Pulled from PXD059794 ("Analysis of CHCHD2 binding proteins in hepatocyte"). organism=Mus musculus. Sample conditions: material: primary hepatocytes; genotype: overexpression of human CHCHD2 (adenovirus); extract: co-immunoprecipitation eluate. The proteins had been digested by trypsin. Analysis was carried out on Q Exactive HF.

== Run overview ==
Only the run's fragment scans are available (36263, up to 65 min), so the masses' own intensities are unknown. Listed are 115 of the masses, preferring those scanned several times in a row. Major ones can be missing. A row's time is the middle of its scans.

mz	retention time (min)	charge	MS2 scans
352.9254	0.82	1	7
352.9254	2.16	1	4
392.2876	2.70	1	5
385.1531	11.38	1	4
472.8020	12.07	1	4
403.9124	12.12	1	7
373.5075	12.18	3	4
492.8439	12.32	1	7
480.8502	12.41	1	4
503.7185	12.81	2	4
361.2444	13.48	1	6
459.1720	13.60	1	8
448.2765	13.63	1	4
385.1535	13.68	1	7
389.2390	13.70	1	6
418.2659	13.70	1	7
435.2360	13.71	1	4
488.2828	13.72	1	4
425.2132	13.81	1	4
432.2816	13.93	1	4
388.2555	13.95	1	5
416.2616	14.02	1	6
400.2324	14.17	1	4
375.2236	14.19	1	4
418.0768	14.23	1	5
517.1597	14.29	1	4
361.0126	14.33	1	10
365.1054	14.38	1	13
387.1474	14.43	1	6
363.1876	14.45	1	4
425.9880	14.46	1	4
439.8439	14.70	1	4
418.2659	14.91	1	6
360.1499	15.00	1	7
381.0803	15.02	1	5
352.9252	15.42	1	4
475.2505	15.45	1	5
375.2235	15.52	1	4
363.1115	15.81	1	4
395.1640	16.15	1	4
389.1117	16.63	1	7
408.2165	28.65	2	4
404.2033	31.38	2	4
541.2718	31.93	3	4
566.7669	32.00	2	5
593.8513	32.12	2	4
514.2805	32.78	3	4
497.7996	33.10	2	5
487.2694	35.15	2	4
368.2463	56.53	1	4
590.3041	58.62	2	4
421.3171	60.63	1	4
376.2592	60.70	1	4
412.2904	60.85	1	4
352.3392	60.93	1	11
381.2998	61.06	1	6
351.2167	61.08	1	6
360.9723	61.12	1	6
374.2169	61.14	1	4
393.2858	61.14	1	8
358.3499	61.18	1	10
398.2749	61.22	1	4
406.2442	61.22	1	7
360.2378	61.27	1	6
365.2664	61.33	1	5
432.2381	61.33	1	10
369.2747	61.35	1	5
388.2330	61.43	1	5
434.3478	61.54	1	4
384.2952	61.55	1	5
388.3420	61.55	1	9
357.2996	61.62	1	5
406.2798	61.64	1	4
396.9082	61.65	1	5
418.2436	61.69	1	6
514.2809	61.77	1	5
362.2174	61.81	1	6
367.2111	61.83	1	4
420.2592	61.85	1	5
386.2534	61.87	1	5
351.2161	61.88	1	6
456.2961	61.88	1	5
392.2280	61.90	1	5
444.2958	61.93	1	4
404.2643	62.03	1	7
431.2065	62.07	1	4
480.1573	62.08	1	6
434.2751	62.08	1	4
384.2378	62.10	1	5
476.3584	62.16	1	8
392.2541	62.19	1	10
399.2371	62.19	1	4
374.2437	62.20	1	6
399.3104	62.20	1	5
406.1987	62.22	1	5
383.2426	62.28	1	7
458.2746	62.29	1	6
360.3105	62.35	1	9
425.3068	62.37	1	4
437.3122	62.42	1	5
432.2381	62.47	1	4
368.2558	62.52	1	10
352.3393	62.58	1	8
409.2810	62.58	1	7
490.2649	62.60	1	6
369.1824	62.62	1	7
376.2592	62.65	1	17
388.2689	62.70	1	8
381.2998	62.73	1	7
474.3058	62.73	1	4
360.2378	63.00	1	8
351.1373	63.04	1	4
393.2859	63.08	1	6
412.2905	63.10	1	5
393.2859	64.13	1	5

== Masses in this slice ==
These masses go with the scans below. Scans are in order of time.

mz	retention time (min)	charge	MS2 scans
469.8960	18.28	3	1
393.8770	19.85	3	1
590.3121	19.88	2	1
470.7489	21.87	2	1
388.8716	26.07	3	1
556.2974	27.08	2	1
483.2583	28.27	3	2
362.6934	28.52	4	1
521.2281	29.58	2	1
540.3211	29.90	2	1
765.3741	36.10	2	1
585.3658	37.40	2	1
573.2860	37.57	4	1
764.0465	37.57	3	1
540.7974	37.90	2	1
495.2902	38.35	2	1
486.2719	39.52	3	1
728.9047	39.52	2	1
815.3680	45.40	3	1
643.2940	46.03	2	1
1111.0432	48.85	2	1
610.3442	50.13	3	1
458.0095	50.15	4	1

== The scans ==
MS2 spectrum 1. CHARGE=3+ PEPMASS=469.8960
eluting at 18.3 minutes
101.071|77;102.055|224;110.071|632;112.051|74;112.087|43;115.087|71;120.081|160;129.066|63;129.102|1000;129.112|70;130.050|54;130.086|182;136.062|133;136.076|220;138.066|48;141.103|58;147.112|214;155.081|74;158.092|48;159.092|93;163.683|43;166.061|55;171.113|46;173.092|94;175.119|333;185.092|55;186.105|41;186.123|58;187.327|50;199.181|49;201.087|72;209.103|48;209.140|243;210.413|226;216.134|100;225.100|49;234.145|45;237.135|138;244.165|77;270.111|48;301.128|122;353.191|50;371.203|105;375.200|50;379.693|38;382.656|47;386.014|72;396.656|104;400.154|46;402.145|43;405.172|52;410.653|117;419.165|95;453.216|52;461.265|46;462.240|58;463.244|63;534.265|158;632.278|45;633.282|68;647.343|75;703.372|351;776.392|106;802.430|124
What each peak is: imm(E) at 102.055, imm(H) at 110.071, y1-H2O at 129.102, y1-NH3 at 130.086, imm(Y) at 136.076, y1 at 147.112, y3 2+ at 186.105, b2 at 216.134, y2 at 234.145, y3-H2O at 353.191, y3 at 371.203, y6-H2O 2+ at 379.693, y7 2+ at 453.216, y4 at 534.265, b6 at 632.278, y5 at 647.343, y6 at 776.392
Peptide call: SKAESEELYHSK
How sure: 99%

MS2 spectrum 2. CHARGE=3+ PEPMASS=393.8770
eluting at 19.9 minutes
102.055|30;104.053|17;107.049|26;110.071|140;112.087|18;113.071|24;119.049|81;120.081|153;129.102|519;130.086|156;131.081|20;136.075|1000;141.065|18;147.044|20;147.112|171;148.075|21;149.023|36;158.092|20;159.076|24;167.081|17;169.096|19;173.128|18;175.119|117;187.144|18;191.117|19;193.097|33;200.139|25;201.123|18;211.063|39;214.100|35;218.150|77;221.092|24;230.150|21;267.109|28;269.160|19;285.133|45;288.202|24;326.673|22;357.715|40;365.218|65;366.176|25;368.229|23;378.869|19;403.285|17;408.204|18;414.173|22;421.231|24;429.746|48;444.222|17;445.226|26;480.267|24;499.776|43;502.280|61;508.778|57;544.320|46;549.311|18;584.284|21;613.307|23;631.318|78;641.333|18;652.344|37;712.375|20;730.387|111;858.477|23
What each peak is: imm(E) at 102.055, imm(H) at 110.071, imm(F) at 120.081, y1-H2O at 129.102, y1-NH3 at 130.086, internal GT-CO at 131.081, imm(Y) at 136.075, internal GT-H2O at 141.065, y1 at 147.112, internal GT at 159.076, a2 at 193.097, y2-H2O at 200.139, y2-NH3 at 201.123, y2 at 218.150, b2 at 221.092, internal TK at 230.150, internal EH at 267.109, internal HF at 285.133, y3 at 365.218, internal VEH at 366.176, b7 2+ at 408.204, internal EHF at 414.173, y7-NH3 2+ at 421.231, y7 2+ at 429.746, y8 2+ at 480.267, y9-H2O 2+ at 499.776, y4 at 502.280, y9 2+ at 508.778, y5-H2O at 613.307, y5 at 631.318, y6-H2O at 712.375, y6 at 730.387, y7 at 858.477
Peptide call: YGTKVEHFAK
How sure: 99%

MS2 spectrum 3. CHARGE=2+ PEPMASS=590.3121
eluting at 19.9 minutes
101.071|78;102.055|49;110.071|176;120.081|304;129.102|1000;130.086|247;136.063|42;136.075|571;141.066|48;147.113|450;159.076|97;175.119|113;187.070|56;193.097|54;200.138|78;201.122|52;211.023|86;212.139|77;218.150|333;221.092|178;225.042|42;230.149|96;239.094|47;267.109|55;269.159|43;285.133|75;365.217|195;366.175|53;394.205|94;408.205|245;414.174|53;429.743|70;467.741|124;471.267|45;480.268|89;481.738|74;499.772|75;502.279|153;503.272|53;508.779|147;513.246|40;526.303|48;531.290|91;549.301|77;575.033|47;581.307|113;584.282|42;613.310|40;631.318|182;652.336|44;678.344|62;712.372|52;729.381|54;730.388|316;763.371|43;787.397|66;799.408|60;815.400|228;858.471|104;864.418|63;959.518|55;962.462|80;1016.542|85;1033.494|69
The same neutral mass as scan 2, at another charge and at about the same time. The peaks in common include that scan's y3, y4, y5, y6, y7, y7 2+, y8 2+ and y9 2+.
What each peak is: imm(E) at 102.055, imm(H) at 110.071, imm(F) at 120.081, y1-H2O at 129.102, y1-NH3 at 130.086, imm(Y) at 136.075, internal GT-H2O at 141.066, y1 at 147.113, internal GT at 159.076, a2 at 193.097, y2-H2O at 200.138, y2-NH3 at 201.122, internal TK-H2O at 212.139, y2 at 218.150, b2 at 221.092, internal TK at 230.149, internal EH at 267.109, internal HF at 285.133, y3 at 365.217, internal VEH at 366.175, b7 2+ at 408.205, internal EHF at 414.174, y7 2+ at 429.743, y8-H2O 2+ at 471.267, y8 2+ at 480.268, b8 2+ at 481.738, y9-H2O 2+ at 499.772, y4 at 502.279, y9 2+ at 508.779, internal VEHF at 513.246, b5-H2O at 531.290, b5 at 549.301, precursor-H2O 2+ at 581.307, y5-H2O at 613.310, y5 at 631.318, b6 at 678.344, y6-H2O at 712.372, y6 at 730.388, b7 at 815.400, y7 at 858.471, y8 at 959.518, b8 at 962.462, y9 at 1016.542, b9 at 1033.494
Peptide call: YGTKVEHFAK
How sure: 99%

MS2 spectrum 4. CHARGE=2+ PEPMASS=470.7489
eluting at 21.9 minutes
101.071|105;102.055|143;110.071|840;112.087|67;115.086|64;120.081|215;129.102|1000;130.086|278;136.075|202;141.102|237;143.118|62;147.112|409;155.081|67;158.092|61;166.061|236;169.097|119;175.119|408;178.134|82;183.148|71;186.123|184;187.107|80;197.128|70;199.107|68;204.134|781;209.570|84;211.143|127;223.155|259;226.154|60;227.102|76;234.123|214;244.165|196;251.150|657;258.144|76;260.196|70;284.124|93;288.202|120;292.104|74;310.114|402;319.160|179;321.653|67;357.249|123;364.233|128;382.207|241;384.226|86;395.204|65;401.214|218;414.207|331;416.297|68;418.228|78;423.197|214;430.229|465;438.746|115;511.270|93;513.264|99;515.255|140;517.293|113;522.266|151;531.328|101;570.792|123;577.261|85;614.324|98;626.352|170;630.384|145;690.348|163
What each peak is: imm(E) at 102.055, imm(H) at 110.071, y1-H2O at 129.102, y1-NH3 at 130.086, y1 at 147.112, y2-H2O at 186.123, y2-NH3 at 187.107, y2 at 204.134, a2 at 223.155, b2 at 251.150, internal PEG at 284.124, b3 at 364.233, y7-CH4SO 2+ at 382.207, y7 2+ at 414.207, y4 at 430.229, b4 at 511.270, y5-CH4SO at 513.264, y5 at 577.261, y6-CH4SO at 626.352, y6 at 690.348
Peptide call: LHLM[+15.9949]PEGK
How sure: 99%

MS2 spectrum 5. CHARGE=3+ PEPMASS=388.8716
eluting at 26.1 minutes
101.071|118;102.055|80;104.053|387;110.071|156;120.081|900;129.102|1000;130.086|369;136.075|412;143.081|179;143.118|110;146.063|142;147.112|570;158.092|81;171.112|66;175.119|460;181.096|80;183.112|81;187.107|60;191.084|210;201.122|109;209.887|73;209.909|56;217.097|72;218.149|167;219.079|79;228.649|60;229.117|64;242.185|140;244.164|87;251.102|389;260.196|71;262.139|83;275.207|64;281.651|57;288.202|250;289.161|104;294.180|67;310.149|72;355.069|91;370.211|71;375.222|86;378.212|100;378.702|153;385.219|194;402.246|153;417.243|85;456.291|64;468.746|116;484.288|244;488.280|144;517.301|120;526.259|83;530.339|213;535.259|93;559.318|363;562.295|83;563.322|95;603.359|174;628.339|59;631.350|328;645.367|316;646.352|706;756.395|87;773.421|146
What each peak is: imm(Q) at 101.071, imm(Y) at 136.075, y1-NH3 at 158.092, y1 at 175.119, a2 at 201.122, b2 at 229.117, y2 at 289.161, y6-H2O 2+ at 378.212, y6-NH3 2+ at 378.702, y3-NH3 at 385.219, y3 at 402.246, y7 2+ at 468.746, y8 2+ at 526.259, y4 at 530.339, y5-NH3 at 628.339, y5 at 645.367, y6-NH3 at 756.395, y6 at 773.421
Peptide call: IDYQDKLNR
How sure: 99%

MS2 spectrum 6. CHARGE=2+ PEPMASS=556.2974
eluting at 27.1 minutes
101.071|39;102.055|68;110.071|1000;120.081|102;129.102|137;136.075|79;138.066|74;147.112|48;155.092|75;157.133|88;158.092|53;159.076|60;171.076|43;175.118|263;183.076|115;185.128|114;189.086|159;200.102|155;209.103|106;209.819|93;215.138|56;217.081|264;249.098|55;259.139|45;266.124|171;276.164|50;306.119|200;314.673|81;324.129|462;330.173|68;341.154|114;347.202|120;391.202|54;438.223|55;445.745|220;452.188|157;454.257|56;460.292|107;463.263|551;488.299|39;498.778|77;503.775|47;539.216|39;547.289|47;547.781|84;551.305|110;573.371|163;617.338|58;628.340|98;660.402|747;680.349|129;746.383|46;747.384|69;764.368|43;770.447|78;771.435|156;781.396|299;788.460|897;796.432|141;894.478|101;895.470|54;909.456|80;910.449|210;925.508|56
What each peak is: imm(Q) at 101.071, imm(H) at 110.071, internal LA-CO at 157.133, y1-NH3 at 158.092, a2 at 159.076, y1 at 175.118, internal LA at 185.128, internal AH at 209.103, y2-NH3 at 259.139, internal HQ at 266.124, y2 at 276.164, b3-H2O at 306.119, b3 at 324.129, y3-NH3 at 330.173, y3 at 347.202, b4 at 452.188, y8-H2O 2+ at 454.257, y8 2+ at 463.263, y9 2+ at 498.778, b5 at 539.216, precursor-H2O 2+ at 547.289, precursor-NH3 2+ at 547.781, y5 at 573.371, y6 at 660.402, y7-H2O at 770.447, y7-NH3 at 771.435, y7 at 788.460
Peptide call: DAHQSLLATR
How sure: 99%

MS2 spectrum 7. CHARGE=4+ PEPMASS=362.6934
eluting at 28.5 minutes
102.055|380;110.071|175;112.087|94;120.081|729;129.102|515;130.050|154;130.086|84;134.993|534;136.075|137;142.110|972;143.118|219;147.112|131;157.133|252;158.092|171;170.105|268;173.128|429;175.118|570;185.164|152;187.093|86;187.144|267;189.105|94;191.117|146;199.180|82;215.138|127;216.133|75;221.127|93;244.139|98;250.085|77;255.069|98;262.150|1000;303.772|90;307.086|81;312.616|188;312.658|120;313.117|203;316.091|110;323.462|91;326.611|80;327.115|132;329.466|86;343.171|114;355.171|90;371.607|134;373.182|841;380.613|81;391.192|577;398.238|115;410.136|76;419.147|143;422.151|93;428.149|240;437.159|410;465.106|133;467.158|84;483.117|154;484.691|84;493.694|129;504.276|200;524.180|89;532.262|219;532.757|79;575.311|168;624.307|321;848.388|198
What each peak is: imm(E) at 102.055, imm(R-NH3) at 112.087, a2 at 157.133, y1-NH3 at 158.092, y1 at 175.118, y8 3+ at 355.171, y8 2+ at 532.262, y6 at 848.388
Peptide call: AISISKDDEWKR
How sure: 90%

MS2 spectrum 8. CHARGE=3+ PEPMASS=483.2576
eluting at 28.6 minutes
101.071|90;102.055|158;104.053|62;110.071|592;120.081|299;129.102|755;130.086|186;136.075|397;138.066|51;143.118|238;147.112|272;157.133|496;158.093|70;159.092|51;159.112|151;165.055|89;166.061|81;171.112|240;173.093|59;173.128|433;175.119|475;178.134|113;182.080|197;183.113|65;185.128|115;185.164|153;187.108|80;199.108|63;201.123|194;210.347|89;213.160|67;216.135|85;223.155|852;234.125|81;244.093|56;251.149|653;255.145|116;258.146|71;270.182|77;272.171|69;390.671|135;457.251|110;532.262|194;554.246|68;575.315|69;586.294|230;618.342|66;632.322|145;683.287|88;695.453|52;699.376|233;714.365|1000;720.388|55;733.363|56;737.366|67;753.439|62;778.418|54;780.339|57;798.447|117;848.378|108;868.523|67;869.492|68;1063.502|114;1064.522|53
The same neutral mass as scan 7, at another charge and at about the same time. Recurring here: that scan's y1, y6 and y8 2+.
What each peak is: imm(E) at 102.055, a2 at 157.133, y1-NH3 at 158.093, imm(W) at 159.092, y1 at 175.119, b2 at 185.128, y8 2+ at 532.262, y4 at 618.342, y10 2+ at 632.322, y5 at 733.363, y6 at 848.378, y8 at 1063.502
Peptide call: AISISKDDEWKR
How sure: 99%

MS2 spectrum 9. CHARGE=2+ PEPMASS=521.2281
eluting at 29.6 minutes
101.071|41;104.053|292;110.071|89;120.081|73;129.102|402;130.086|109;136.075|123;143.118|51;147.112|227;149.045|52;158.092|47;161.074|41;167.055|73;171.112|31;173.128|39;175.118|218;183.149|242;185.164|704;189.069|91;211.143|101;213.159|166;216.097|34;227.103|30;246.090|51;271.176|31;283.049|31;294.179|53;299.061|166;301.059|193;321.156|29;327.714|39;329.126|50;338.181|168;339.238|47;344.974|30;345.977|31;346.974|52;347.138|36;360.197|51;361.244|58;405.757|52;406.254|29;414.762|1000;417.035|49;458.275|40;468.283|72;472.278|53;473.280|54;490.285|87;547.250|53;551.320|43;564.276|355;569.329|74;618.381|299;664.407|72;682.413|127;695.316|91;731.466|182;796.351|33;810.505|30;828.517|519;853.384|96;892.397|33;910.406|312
What each peak is: imm(M) at 104.053, imm(Y) at 136.075, y1-NH3 at 158.092, a2 at 161.074, y1 at 175.118, b2 at 189.069, internal GGT at 216.097, b3 at 246.090, y2-NH3 at 321.156, b4-H2O at 329.126, y2 at 338.181, b4 at 347.138, y4-NH3 at 547.250, y4 at 564.276, y5 at 695.316, y7 at 853.384, y8-H2O at 892.397, y8 at 910.406
Peptide call: MGGTMPEYR
How sure: 99%

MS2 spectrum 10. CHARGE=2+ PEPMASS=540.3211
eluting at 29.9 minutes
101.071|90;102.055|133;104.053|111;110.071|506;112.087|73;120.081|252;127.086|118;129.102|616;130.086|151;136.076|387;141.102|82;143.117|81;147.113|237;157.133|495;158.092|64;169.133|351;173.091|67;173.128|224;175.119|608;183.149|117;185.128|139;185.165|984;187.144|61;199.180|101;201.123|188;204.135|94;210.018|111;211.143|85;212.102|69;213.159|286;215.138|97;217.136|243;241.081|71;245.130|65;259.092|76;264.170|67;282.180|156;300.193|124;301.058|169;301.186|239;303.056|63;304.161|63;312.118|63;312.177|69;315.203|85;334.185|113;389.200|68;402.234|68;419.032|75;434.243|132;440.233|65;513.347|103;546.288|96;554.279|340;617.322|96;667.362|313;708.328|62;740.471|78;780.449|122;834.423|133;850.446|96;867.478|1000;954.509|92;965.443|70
What each peak is: imm(Q) at 101.071, imm(H) at 110.071, imm(R-NH3) at 112.087, y1-NH3 at 158.092, y1 at 175.119, a2 at 185.165, b2 at 213.159, b3-H2O at 282.180, b3 at 300.193, y5 2+ at 334.185, y7 2+ at 434.243, y3 at 440.233, y5 at 667.362, y6 at 780.449, y7-NH3 at 850.446, y7 at 867.478
Peptide call: VISLQVHQR
How sure: 35%
Also possible: anything else (65%)

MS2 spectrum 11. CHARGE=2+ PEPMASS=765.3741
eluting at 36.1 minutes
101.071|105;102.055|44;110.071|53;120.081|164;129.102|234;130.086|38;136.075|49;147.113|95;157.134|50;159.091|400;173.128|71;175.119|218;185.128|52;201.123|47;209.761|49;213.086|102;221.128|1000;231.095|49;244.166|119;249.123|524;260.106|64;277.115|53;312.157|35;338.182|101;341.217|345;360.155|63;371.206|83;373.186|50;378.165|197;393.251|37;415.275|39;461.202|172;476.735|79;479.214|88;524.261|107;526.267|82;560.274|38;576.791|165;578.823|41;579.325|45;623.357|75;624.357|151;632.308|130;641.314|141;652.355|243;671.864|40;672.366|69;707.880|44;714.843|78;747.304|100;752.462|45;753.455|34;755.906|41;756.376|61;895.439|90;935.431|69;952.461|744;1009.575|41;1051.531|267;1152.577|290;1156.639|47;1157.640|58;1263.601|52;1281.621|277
What each peak is: imm(Q) at 101.071, imm(E) at 102.055, imm(F) at 120.081, imm(Y) at 136.075, imm(W) at 159.091, internal TV-CO at 173.128, y1 at 175.119, internal TV at 201.123, a2 at 221.128, b2 at 249.123, y2 at 338.182, b3-H2O at 360.155, b3 at 378.165, b4-H2O at 461.202, y7 2+ at 476.735, b4 at 479.214, y3 at 524.261, y8 2+ at 526.267, b5-H2O at 560.274, y9 2+ at 576.791, y10-H2O 2+ at 632.308, y10 2+ at 641.314, y4 at 652.355, y11 2+ at 714.843, y6 at 895.439, y7-NH3 at 935.431, y7 at 952.461, y8 at 1051.531, y9 at 1152.577, y10-H2O at 1263.601, y10 at 1281.621
Peptide call: TFETVGQDKWYR
How sure: 99%

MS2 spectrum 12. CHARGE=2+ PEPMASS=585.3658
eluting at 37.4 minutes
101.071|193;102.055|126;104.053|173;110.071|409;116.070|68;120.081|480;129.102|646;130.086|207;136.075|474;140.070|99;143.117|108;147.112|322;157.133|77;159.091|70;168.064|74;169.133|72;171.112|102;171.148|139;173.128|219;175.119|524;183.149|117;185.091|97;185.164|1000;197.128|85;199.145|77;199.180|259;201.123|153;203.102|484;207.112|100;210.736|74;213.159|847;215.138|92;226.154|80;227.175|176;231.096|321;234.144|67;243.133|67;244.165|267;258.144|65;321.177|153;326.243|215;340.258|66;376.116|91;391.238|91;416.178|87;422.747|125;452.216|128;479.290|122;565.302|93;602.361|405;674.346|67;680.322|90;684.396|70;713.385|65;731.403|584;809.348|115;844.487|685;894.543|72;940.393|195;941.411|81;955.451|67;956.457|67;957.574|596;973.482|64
What each peak is: imm(E) at 102.055, y1 at 175.119, a2 at 185.164, b2 at 213.159, b3 at 326.243, y7 2+ at 422.747, y8 2+ at 479.290, y5 at 602.361, y6 at 731.403, y7 at 844.487, y8 at 957.574
Peptide call: LVILEGELKR
How sure: 99%
Likely interfering peptide: TEMEDLMSSK, charge 2, m/z 585.75; its peaks: y1 at 147.112, b2 at 231.096, y2 at 234.144, y3 at 321.177, y4 at 452.216, y5 at 565.302, y6 at 680.322

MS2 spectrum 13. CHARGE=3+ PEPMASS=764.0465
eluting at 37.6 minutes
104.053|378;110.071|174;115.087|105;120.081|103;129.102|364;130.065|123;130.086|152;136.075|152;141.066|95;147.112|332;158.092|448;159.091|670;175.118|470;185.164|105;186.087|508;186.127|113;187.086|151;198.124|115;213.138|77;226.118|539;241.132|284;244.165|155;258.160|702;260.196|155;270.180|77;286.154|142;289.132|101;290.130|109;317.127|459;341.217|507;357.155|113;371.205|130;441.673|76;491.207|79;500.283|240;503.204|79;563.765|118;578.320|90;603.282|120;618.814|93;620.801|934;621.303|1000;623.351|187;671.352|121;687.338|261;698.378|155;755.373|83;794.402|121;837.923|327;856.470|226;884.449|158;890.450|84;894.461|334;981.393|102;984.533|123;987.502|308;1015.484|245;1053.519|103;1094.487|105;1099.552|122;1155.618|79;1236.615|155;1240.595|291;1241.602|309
What each peak is: imm(M) at 104.053, imm(H) at 110.071, a2 at 158.092, imm(W) at 159.091, y1 at 175.118, b2 at 186.087, a3 at 289.132, b3 at 317.127, internal QPM at 357.155, y6-H2O 2+ at 371.205, y4 at 500.283, b4 at 503.204, y10 2+ at 618.814, y11 2+ at 687.338, y13 2+ at 794.402, y14 2+ at 837.923, y7 at 856.470, y15 2+ at 894.461, y8 at 984.533, y16 2+ at 987.502, y9 at 1099.552, y10 at 1236.615
Peptide call: NAMWLSTIHHDQPMKPLDR
How sure: 99%
Likely interfering peptide: WVPQMADHSDVLK, charge 2, m/z 763.38; its peaks: y1 at 147.112, y2 at 260.196, b2 at 286.154, y6 at 698.378, y8 at 884.449, y9 at 1015.484, y11 at 1240.595

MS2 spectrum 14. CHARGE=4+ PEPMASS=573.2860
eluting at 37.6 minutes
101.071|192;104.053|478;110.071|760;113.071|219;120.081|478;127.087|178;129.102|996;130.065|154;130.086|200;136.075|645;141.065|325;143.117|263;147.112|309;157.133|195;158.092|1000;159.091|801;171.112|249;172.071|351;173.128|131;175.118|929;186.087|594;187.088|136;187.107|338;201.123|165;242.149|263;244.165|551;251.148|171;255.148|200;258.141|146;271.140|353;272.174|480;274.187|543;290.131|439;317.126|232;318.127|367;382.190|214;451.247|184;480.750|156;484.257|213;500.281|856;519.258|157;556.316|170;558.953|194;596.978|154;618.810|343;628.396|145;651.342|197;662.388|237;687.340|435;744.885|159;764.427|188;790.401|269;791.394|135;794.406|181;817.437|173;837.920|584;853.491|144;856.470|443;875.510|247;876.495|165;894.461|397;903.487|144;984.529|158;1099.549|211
Same neutral mass as scan 13, in a different charge state and at about the same time. The peaks in common include scan 13's y7, y8, y9, y10 2+, y11 2+, y13 2+, y14 2+ and y15 2+.
What each peak is: imm(Q) at 101.071, imm(M) at 104.053, imm(H) at 110.071, a2 at 158.092, imm(W) at 159.091, internal LS-CO at 173.128, y1 at 175.118, b2 at 186.087, internal LS at 201.123, internal IH at 251.148, internal MW-CO at 290.131, b3 at 317.126, internal MW at 318.127, y8-NH3 2+ at 484.257, y4 at 500.281, y14 3+ at 558.953, y10 2+ at 618.810, y11 2+ at 687.340, y13 2+ at 794.406, y14 2+ at 837.920, y7 at 856.470, y15 2+ at 894.461, y8 at 984.529, y9 at 1099.549
Peptide call: NAMWLSTIHHDQPMKPLDR
How sure: 99%

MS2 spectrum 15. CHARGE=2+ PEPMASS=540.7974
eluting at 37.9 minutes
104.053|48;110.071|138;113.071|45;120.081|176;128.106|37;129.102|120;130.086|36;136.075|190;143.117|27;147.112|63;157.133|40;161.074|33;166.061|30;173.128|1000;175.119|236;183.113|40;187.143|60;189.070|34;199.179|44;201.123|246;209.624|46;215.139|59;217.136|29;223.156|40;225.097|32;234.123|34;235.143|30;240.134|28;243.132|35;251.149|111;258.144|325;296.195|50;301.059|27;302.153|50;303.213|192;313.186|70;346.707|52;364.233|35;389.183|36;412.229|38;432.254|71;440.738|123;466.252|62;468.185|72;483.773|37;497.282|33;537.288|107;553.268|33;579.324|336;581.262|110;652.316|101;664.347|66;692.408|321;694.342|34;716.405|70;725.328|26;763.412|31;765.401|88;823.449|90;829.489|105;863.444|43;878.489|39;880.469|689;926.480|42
What each peak is: imm(M) at 104.053, imm(F) at 120.081, internal GM-CO at 161.074, a2 at 173.128, y1 at 175.119, b2-H2O at 183.113, internal GM at 189.070, b2 at 201.123, b3-H2O at 240.134, b3 at 258.144, internal LGM at 302.153, y2 at 303.213, y5 2+ at 346.707, b4 at 389.183, y6 2+ at 412.229, y3 at 432.254, y7 2+ at 440.738, y8 2+ at 497.282, y4 at 579.324, y5 at 692.408, y6 at 823.449, y7-NH3 at 863.444, y7 at 880.469
Peptide call: SLGMIFEKR
How sure: 99%

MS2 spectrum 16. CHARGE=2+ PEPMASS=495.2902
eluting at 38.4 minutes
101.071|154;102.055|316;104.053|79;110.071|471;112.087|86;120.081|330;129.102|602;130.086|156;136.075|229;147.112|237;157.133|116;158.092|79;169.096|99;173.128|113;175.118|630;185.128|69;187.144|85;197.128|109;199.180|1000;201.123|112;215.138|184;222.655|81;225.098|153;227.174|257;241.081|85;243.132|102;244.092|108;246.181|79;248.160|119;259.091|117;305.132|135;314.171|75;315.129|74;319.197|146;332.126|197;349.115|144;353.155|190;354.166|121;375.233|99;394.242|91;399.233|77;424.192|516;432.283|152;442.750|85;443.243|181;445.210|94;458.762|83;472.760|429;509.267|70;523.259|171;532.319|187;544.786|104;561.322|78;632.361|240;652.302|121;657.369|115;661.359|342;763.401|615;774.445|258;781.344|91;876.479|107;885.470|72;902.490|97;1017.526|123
What each peak is: imm(E) at 102.055, imm(M) at 104.053, y1-H2O at 129.102, y1-NH3 at 130.086, y1 at 147.112, a2 at 199.180, b2 at 227.174, y2 at 248.160, internal AEL at 314.171, y3 at 319.197, internal MAE at 332.126, y4 at 432.283, internal IMAE at 445.210, y5 at 561.322, y6 at 632.361, y7 at 763.401, y8 at 876.479
Peptide call: IIMAELATK
How sure: 99%
Likely interfering peptide: HSQAVEELADQLEQTKR, charge 4, m/z 496.25; its peaks: y1 at 175.118, b2 at 225.098, b3 at 353.155, b4 at 424.192, b5 at 523.259, y4 at 532.319, b6 at 652.302, y5 at 661.359, y6 at 774.445, b7 at 781.344, y8 at 1017.526

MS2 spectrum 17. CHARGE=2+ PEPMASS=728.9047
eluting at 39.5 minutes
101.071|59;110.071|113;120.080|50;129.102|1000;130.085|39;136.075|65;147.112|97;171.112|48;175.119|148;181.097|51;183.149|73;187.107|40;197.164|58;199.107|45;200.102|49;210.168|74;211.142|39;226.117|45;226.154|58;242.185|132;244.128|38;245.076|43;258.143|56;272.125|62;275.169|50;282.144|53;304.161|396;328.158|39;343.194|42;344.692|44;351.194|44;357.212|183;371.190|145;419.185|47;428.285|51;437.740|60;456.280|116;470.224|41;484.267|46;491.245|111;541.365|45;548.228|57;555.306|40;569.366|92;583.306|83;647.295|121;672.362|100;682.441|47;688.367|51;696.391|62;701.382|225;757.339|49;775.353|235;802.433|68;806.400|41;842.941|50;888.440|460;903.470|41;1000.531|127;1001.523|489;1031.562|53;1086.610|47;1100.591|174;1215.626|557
What each peak is: imm(Q) at 101.071, y1 at 175.119, b2 at 242.185, internal KD at 244.128, internal ED at 245.076, y2 at 304.161, internal KDV at 343.194, b3 at 357.212, y3 at 419.185, a4 at 428.285, b4 at 456.280, a5 at 541.365, y4 at 548.228, b5 at 569.366, y5 at 647.295, y11 2+ at 672.362, b6 at 682.441, y6-H2O at 757.339, y6 at 775.353, y7 at 888.440, y8 at 1001.523, y9 at 1100.591, y10 at 1215.626
Peptide call: LKDVLLQVEDER
How sure: 99%
Likely interfering peptide: KPLPDHVSIVEPKDEILPTTPISEQK, charge 4, m/z 728.40; its peaks: y1 at 147.112, b2 at 226.154, y2 at 275.169, y4 at 491.245, y6 at 701.382, y7 at 802.433, y8 at 903.470, y9 at 1000.531

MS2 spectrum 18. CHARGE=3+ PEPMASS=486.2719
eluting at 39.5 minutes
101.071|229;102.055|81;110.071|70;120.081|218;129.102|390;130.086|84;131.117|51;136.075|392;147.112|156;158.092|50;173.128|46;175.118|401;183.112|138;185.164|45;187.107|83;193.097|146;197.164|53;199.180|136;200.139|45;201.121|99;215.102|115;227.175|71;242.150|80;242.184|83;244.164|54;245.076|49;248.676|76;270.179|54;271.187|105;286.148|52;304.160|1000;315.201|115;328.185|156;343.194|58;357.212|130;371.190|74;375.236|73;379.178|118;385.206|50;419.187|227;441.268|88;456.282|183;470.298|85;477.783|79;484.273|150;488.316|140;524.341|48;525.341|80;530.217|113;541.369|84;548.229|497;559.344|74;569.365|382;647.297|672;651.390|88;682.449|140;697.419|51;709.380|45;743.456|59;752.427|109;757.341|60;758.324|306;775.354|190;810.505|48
The same neutral mass as scan 17, in a different charge state and at about the same time. Recurring here: scan 17's b5, b6, y1, y2, y3, y4, y5 and y6.
What each peak is: imm(Q) at 101.071, imm(E) at 102.055, y1-NH3 at 158.092, y1 at 175.118, internal DV-CO at 187.107, internal LL-CO at 199.180, internal DV at 215.102, internal LL at 227.175, internal LQ at 242.150, b2 at 242.184, internal ED at 245.076, y2-H2O at 286.148, y2 at 304.160, internal DVL at 328.185, internal KDV at 343.194, b3 at 357.212, y6-H2O 2+ at 379.178, y3 at 419.187, internal DVLL at 441.268, b4 at 456.282, y4-H2O at 530.217, a5 at 541.369, y4 at 548.229, b5 at 569.365, y5 at 647.297, b6 at 682.449, y6-H2O at 757.341, y6-NH3 at 758.324, y6 at 775.354, b7 at 810.505
Peptide call: LKDVLLQVEDER
How sure: 99%

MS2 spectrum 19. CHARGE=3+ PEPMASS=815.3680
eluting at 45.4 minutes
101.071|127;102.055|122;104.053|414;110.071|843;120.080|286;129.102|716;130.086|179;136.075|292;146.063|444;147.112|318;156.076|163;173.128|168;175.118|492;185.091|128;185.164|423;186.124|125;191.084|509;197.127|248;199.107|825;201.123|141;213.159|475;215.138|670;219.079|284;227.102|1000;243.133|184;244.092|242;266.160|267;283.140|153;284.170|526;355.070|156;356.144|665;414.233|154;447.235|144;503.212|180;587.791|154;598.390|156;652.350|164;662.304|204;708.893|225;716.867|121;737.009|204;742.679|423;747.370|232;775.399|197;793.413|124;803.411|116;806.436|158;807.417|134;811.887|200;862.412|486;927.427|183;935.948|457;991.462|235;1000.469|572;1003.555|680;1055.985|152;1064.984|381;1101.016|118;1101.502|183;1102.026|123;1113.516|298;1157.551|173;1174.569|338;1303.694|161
What each peak is: imm(Q) at 101.071, imm(E) at 102.055, imm(M) at 104.053, imm(H) at 110.071, imm(F) at 120.080, y1-H2O at 129.102, y1-NH3 at 130.086, imm(Y) at 136.075, y1 at 147.112, a2 at 191.084, b2 at 219.079, y2-H2O at 266.160, y2 at 284.170, internal PEE at 356.144, y3 at 447.235, internal PEEF at 503.212, y17 3+ at 742.679, y11 2+ at 747.370, y12 2+ at 811.887, y13 2+ at 862.412, y14-NH3 2+ at 927.427, y14 2+ at 935.948, y15-H2O 2+ at 991.462, y15 2+ at 1000.469, y16-H2O 2+ at 1055.985, y16 2+ at 1064.984, y17 2+ at 1113.516
Peptide call: MSPEEFTEIMNQREQFYHK
How sure: 99%

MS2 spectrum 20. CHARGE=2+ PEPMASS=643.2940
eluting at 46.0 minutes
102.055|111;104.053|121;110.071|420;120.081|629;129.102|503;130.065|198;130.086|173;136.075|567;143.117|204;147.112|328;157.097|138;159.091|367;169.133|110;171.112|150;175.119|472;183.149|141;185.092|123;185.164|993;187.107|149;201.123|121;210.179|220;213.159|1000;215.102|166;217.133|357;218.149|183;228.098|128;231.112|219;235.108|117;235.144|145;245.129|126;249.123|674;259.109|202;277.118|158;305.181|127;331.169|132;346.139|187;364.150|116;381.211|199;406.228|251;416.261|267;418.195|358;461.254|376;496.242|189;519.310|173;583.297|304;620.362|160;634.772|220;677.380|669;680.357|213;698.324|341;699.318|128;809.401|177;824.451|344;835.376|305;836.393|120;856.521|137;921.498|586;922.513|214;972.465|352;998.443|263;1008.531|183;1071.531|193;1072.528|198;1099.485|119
What each peak is: imm(H) at 110.071, imm(F) at 120.081, imm(Y) at 136.075, imm(W) at 159.091, y1 at 175.119, y6 2+ at 418.195, y4 at 583.297, precursor-NH3 2+ at 634.772, y5 at 698.324, y6 at 835.376, y7 at 998.443, y8 at 1099.485
Peptide call: WTYHDFFNR
How sure: 99%
Likely interfering peptide: VLVYEALDYAK, charge 2, m/z 642.35; its peaks: y1 at 147.112, b2 at 213.159, y2 at 218.149, y3 at 381.211, y4 at 496.242, y6 at 680.357, y7 at 809.401, y8 at 972.465, y9 at 1071.531

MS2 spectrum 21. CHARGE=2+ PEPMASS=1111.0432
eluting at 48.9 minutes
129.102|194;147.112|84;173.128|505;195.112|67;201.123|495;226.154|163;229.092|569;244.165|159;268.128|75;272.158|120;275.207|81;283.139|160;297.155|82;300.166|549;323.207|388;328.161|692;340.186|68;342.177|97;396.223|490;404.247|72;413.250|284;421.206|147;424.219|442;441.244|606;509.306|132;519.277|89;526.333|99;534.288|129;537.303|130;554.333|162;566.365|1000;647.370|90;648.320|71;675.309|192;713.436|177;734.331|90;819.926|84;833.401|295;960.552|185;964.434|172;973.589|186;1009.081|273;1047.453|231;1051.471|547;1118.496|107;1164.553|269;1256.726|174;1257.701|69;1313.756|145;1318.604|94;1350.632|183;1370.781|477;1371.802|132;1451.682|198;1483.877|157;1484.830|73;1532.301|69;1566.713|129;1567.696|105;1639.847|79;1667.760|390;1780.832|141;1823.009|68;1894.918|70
What each peak is: y1-H2O at 129.102, y1 at 147.112, b3 at 229.092, y2 at 275.207, a4 at 300.166, b4 at 328.161, y3 at 404.247, a5 at 413.250, b5-NH3 at 424.219, b5 at 441.244, y4 at 519.277, a6 at 526.333, b6-NH3 at 537.303, b6 at 554.333, y5 at 648.320, y7 at 833.401, y8 at 964.434, y9 at 1051.471, y10 at 1164.553, y11 at 1350.632, y12 at 1451.682, y13 at 1566.713, y14 at 1667.760, y15 at 1780.832
Peptide call: GGNVLITDTWISMGQEDEKK
How sure: 99%

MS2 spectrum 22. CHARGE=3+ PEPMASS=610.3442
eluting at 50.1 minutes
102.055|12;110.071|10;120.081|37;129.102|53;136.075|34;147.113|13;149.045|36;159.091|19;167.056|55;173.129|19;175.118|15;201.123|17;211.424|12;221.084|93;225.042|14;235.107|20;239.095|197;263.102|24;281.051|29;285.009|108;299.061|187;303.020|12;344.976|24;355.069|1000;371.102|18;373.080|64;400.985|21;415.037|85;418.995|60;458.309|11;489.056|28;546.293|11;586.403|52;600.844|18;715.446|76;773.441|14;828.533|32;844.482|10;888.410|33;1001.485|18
What each peak is: imm(E) at 102.055, y1-H2O at 129.102, y1 at 147.113, imm(W) at 159.091, a2 at 173.129, b2 at 201.123, y5 at 586.403, y6 at 715.446, y7 at 828.533, b7 at 888.410, b8 at 1001.485
Peptide call: VTKEEWDIIEGLIRK
How sure: 90%

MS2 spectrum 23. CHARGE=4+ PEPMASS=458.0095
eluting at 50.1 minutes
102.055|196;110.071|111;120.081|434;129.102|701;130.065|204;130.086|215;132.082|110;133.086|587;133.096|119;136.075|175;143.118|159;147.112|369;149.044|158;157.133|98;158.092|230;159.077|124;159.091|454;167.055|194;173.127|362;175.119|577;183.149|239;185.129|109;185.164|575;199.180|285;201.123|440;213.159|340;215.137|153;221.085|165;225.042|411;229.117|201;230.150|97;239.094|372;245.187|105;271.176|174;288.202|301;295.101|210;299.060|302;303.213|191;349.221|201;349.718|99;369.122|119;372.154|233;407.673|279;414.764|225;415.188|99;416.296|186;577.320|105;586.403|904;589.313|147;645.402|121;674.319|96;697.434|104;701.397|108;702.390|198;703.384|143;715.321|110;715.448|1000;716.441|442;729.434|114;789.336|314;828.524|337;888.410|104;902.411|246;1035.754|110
The same neutral mass as scan 22, in a different charge state and at about the same time. The peaks in common include that scan's b2, b7, y1, y5, y6 and y7.
What each peak is: imm(E) at 102.055, y1-H2O at 129.102, y1-NH3 at 130.086, y1 at 147.112, imm(W) at 159.091, a2 at 173.127, b2 at 201.123, y2 at 303.213, y6-H2O 2+ at 349.221, y6-NH3 2+ at 349.718, y7 2+ at 414.764, y3 at 416.296, y14 3+ at 577.320, y5 at 586.403, y6-H2O at 697.434, y6 at 715.448, y7 at 828.524, b7 at 888.410
Peptide call: VTKEEWDIIEGLIRK
How sure: 99%

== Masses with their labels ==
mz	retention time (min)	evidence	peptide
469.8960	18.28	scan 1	SKAESEELYHSK
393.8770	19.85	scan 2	YGTKVEHFAK
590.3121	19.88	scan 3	YGTKVEHFAK
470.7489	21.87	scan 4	LHLM[+15.9949]PEGK
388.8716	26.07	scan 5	IDYQDKLNR
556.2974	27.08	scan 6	DAHQSLLATR
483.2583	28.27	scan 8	AISISKDDEWKR
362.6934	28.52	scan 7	AISISKDDEWKR
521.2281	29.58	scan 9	MGGTMPEYR
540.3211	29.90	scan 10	VISLQVHQR (only a guess)
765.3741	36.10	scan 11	TFETVGQDKWYR
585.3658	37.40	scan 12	LVILEGELKR
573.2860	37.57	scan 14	NAMWLSTIHHDQPMKPLDR
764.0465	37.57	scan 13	NAMWLSTIHHDQPMKPLDR
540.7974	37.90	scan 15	SLGMIFEKR
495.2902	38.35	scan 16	IIMAELATK
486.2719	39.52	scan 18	LKDVLLQVEDER
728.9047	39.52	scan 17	LKDVLLQVEDER
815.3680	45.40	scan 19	MSPEEFTEIMNQREQFYHK
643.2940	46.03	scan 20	WTYHDFFNR
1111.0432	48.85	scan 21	GGNVLITDTWISMGQEDEKK
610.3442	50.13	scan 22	VTKEEWDIIEGLIRK
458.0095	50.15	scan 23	VTKEEWDIIEGLIRK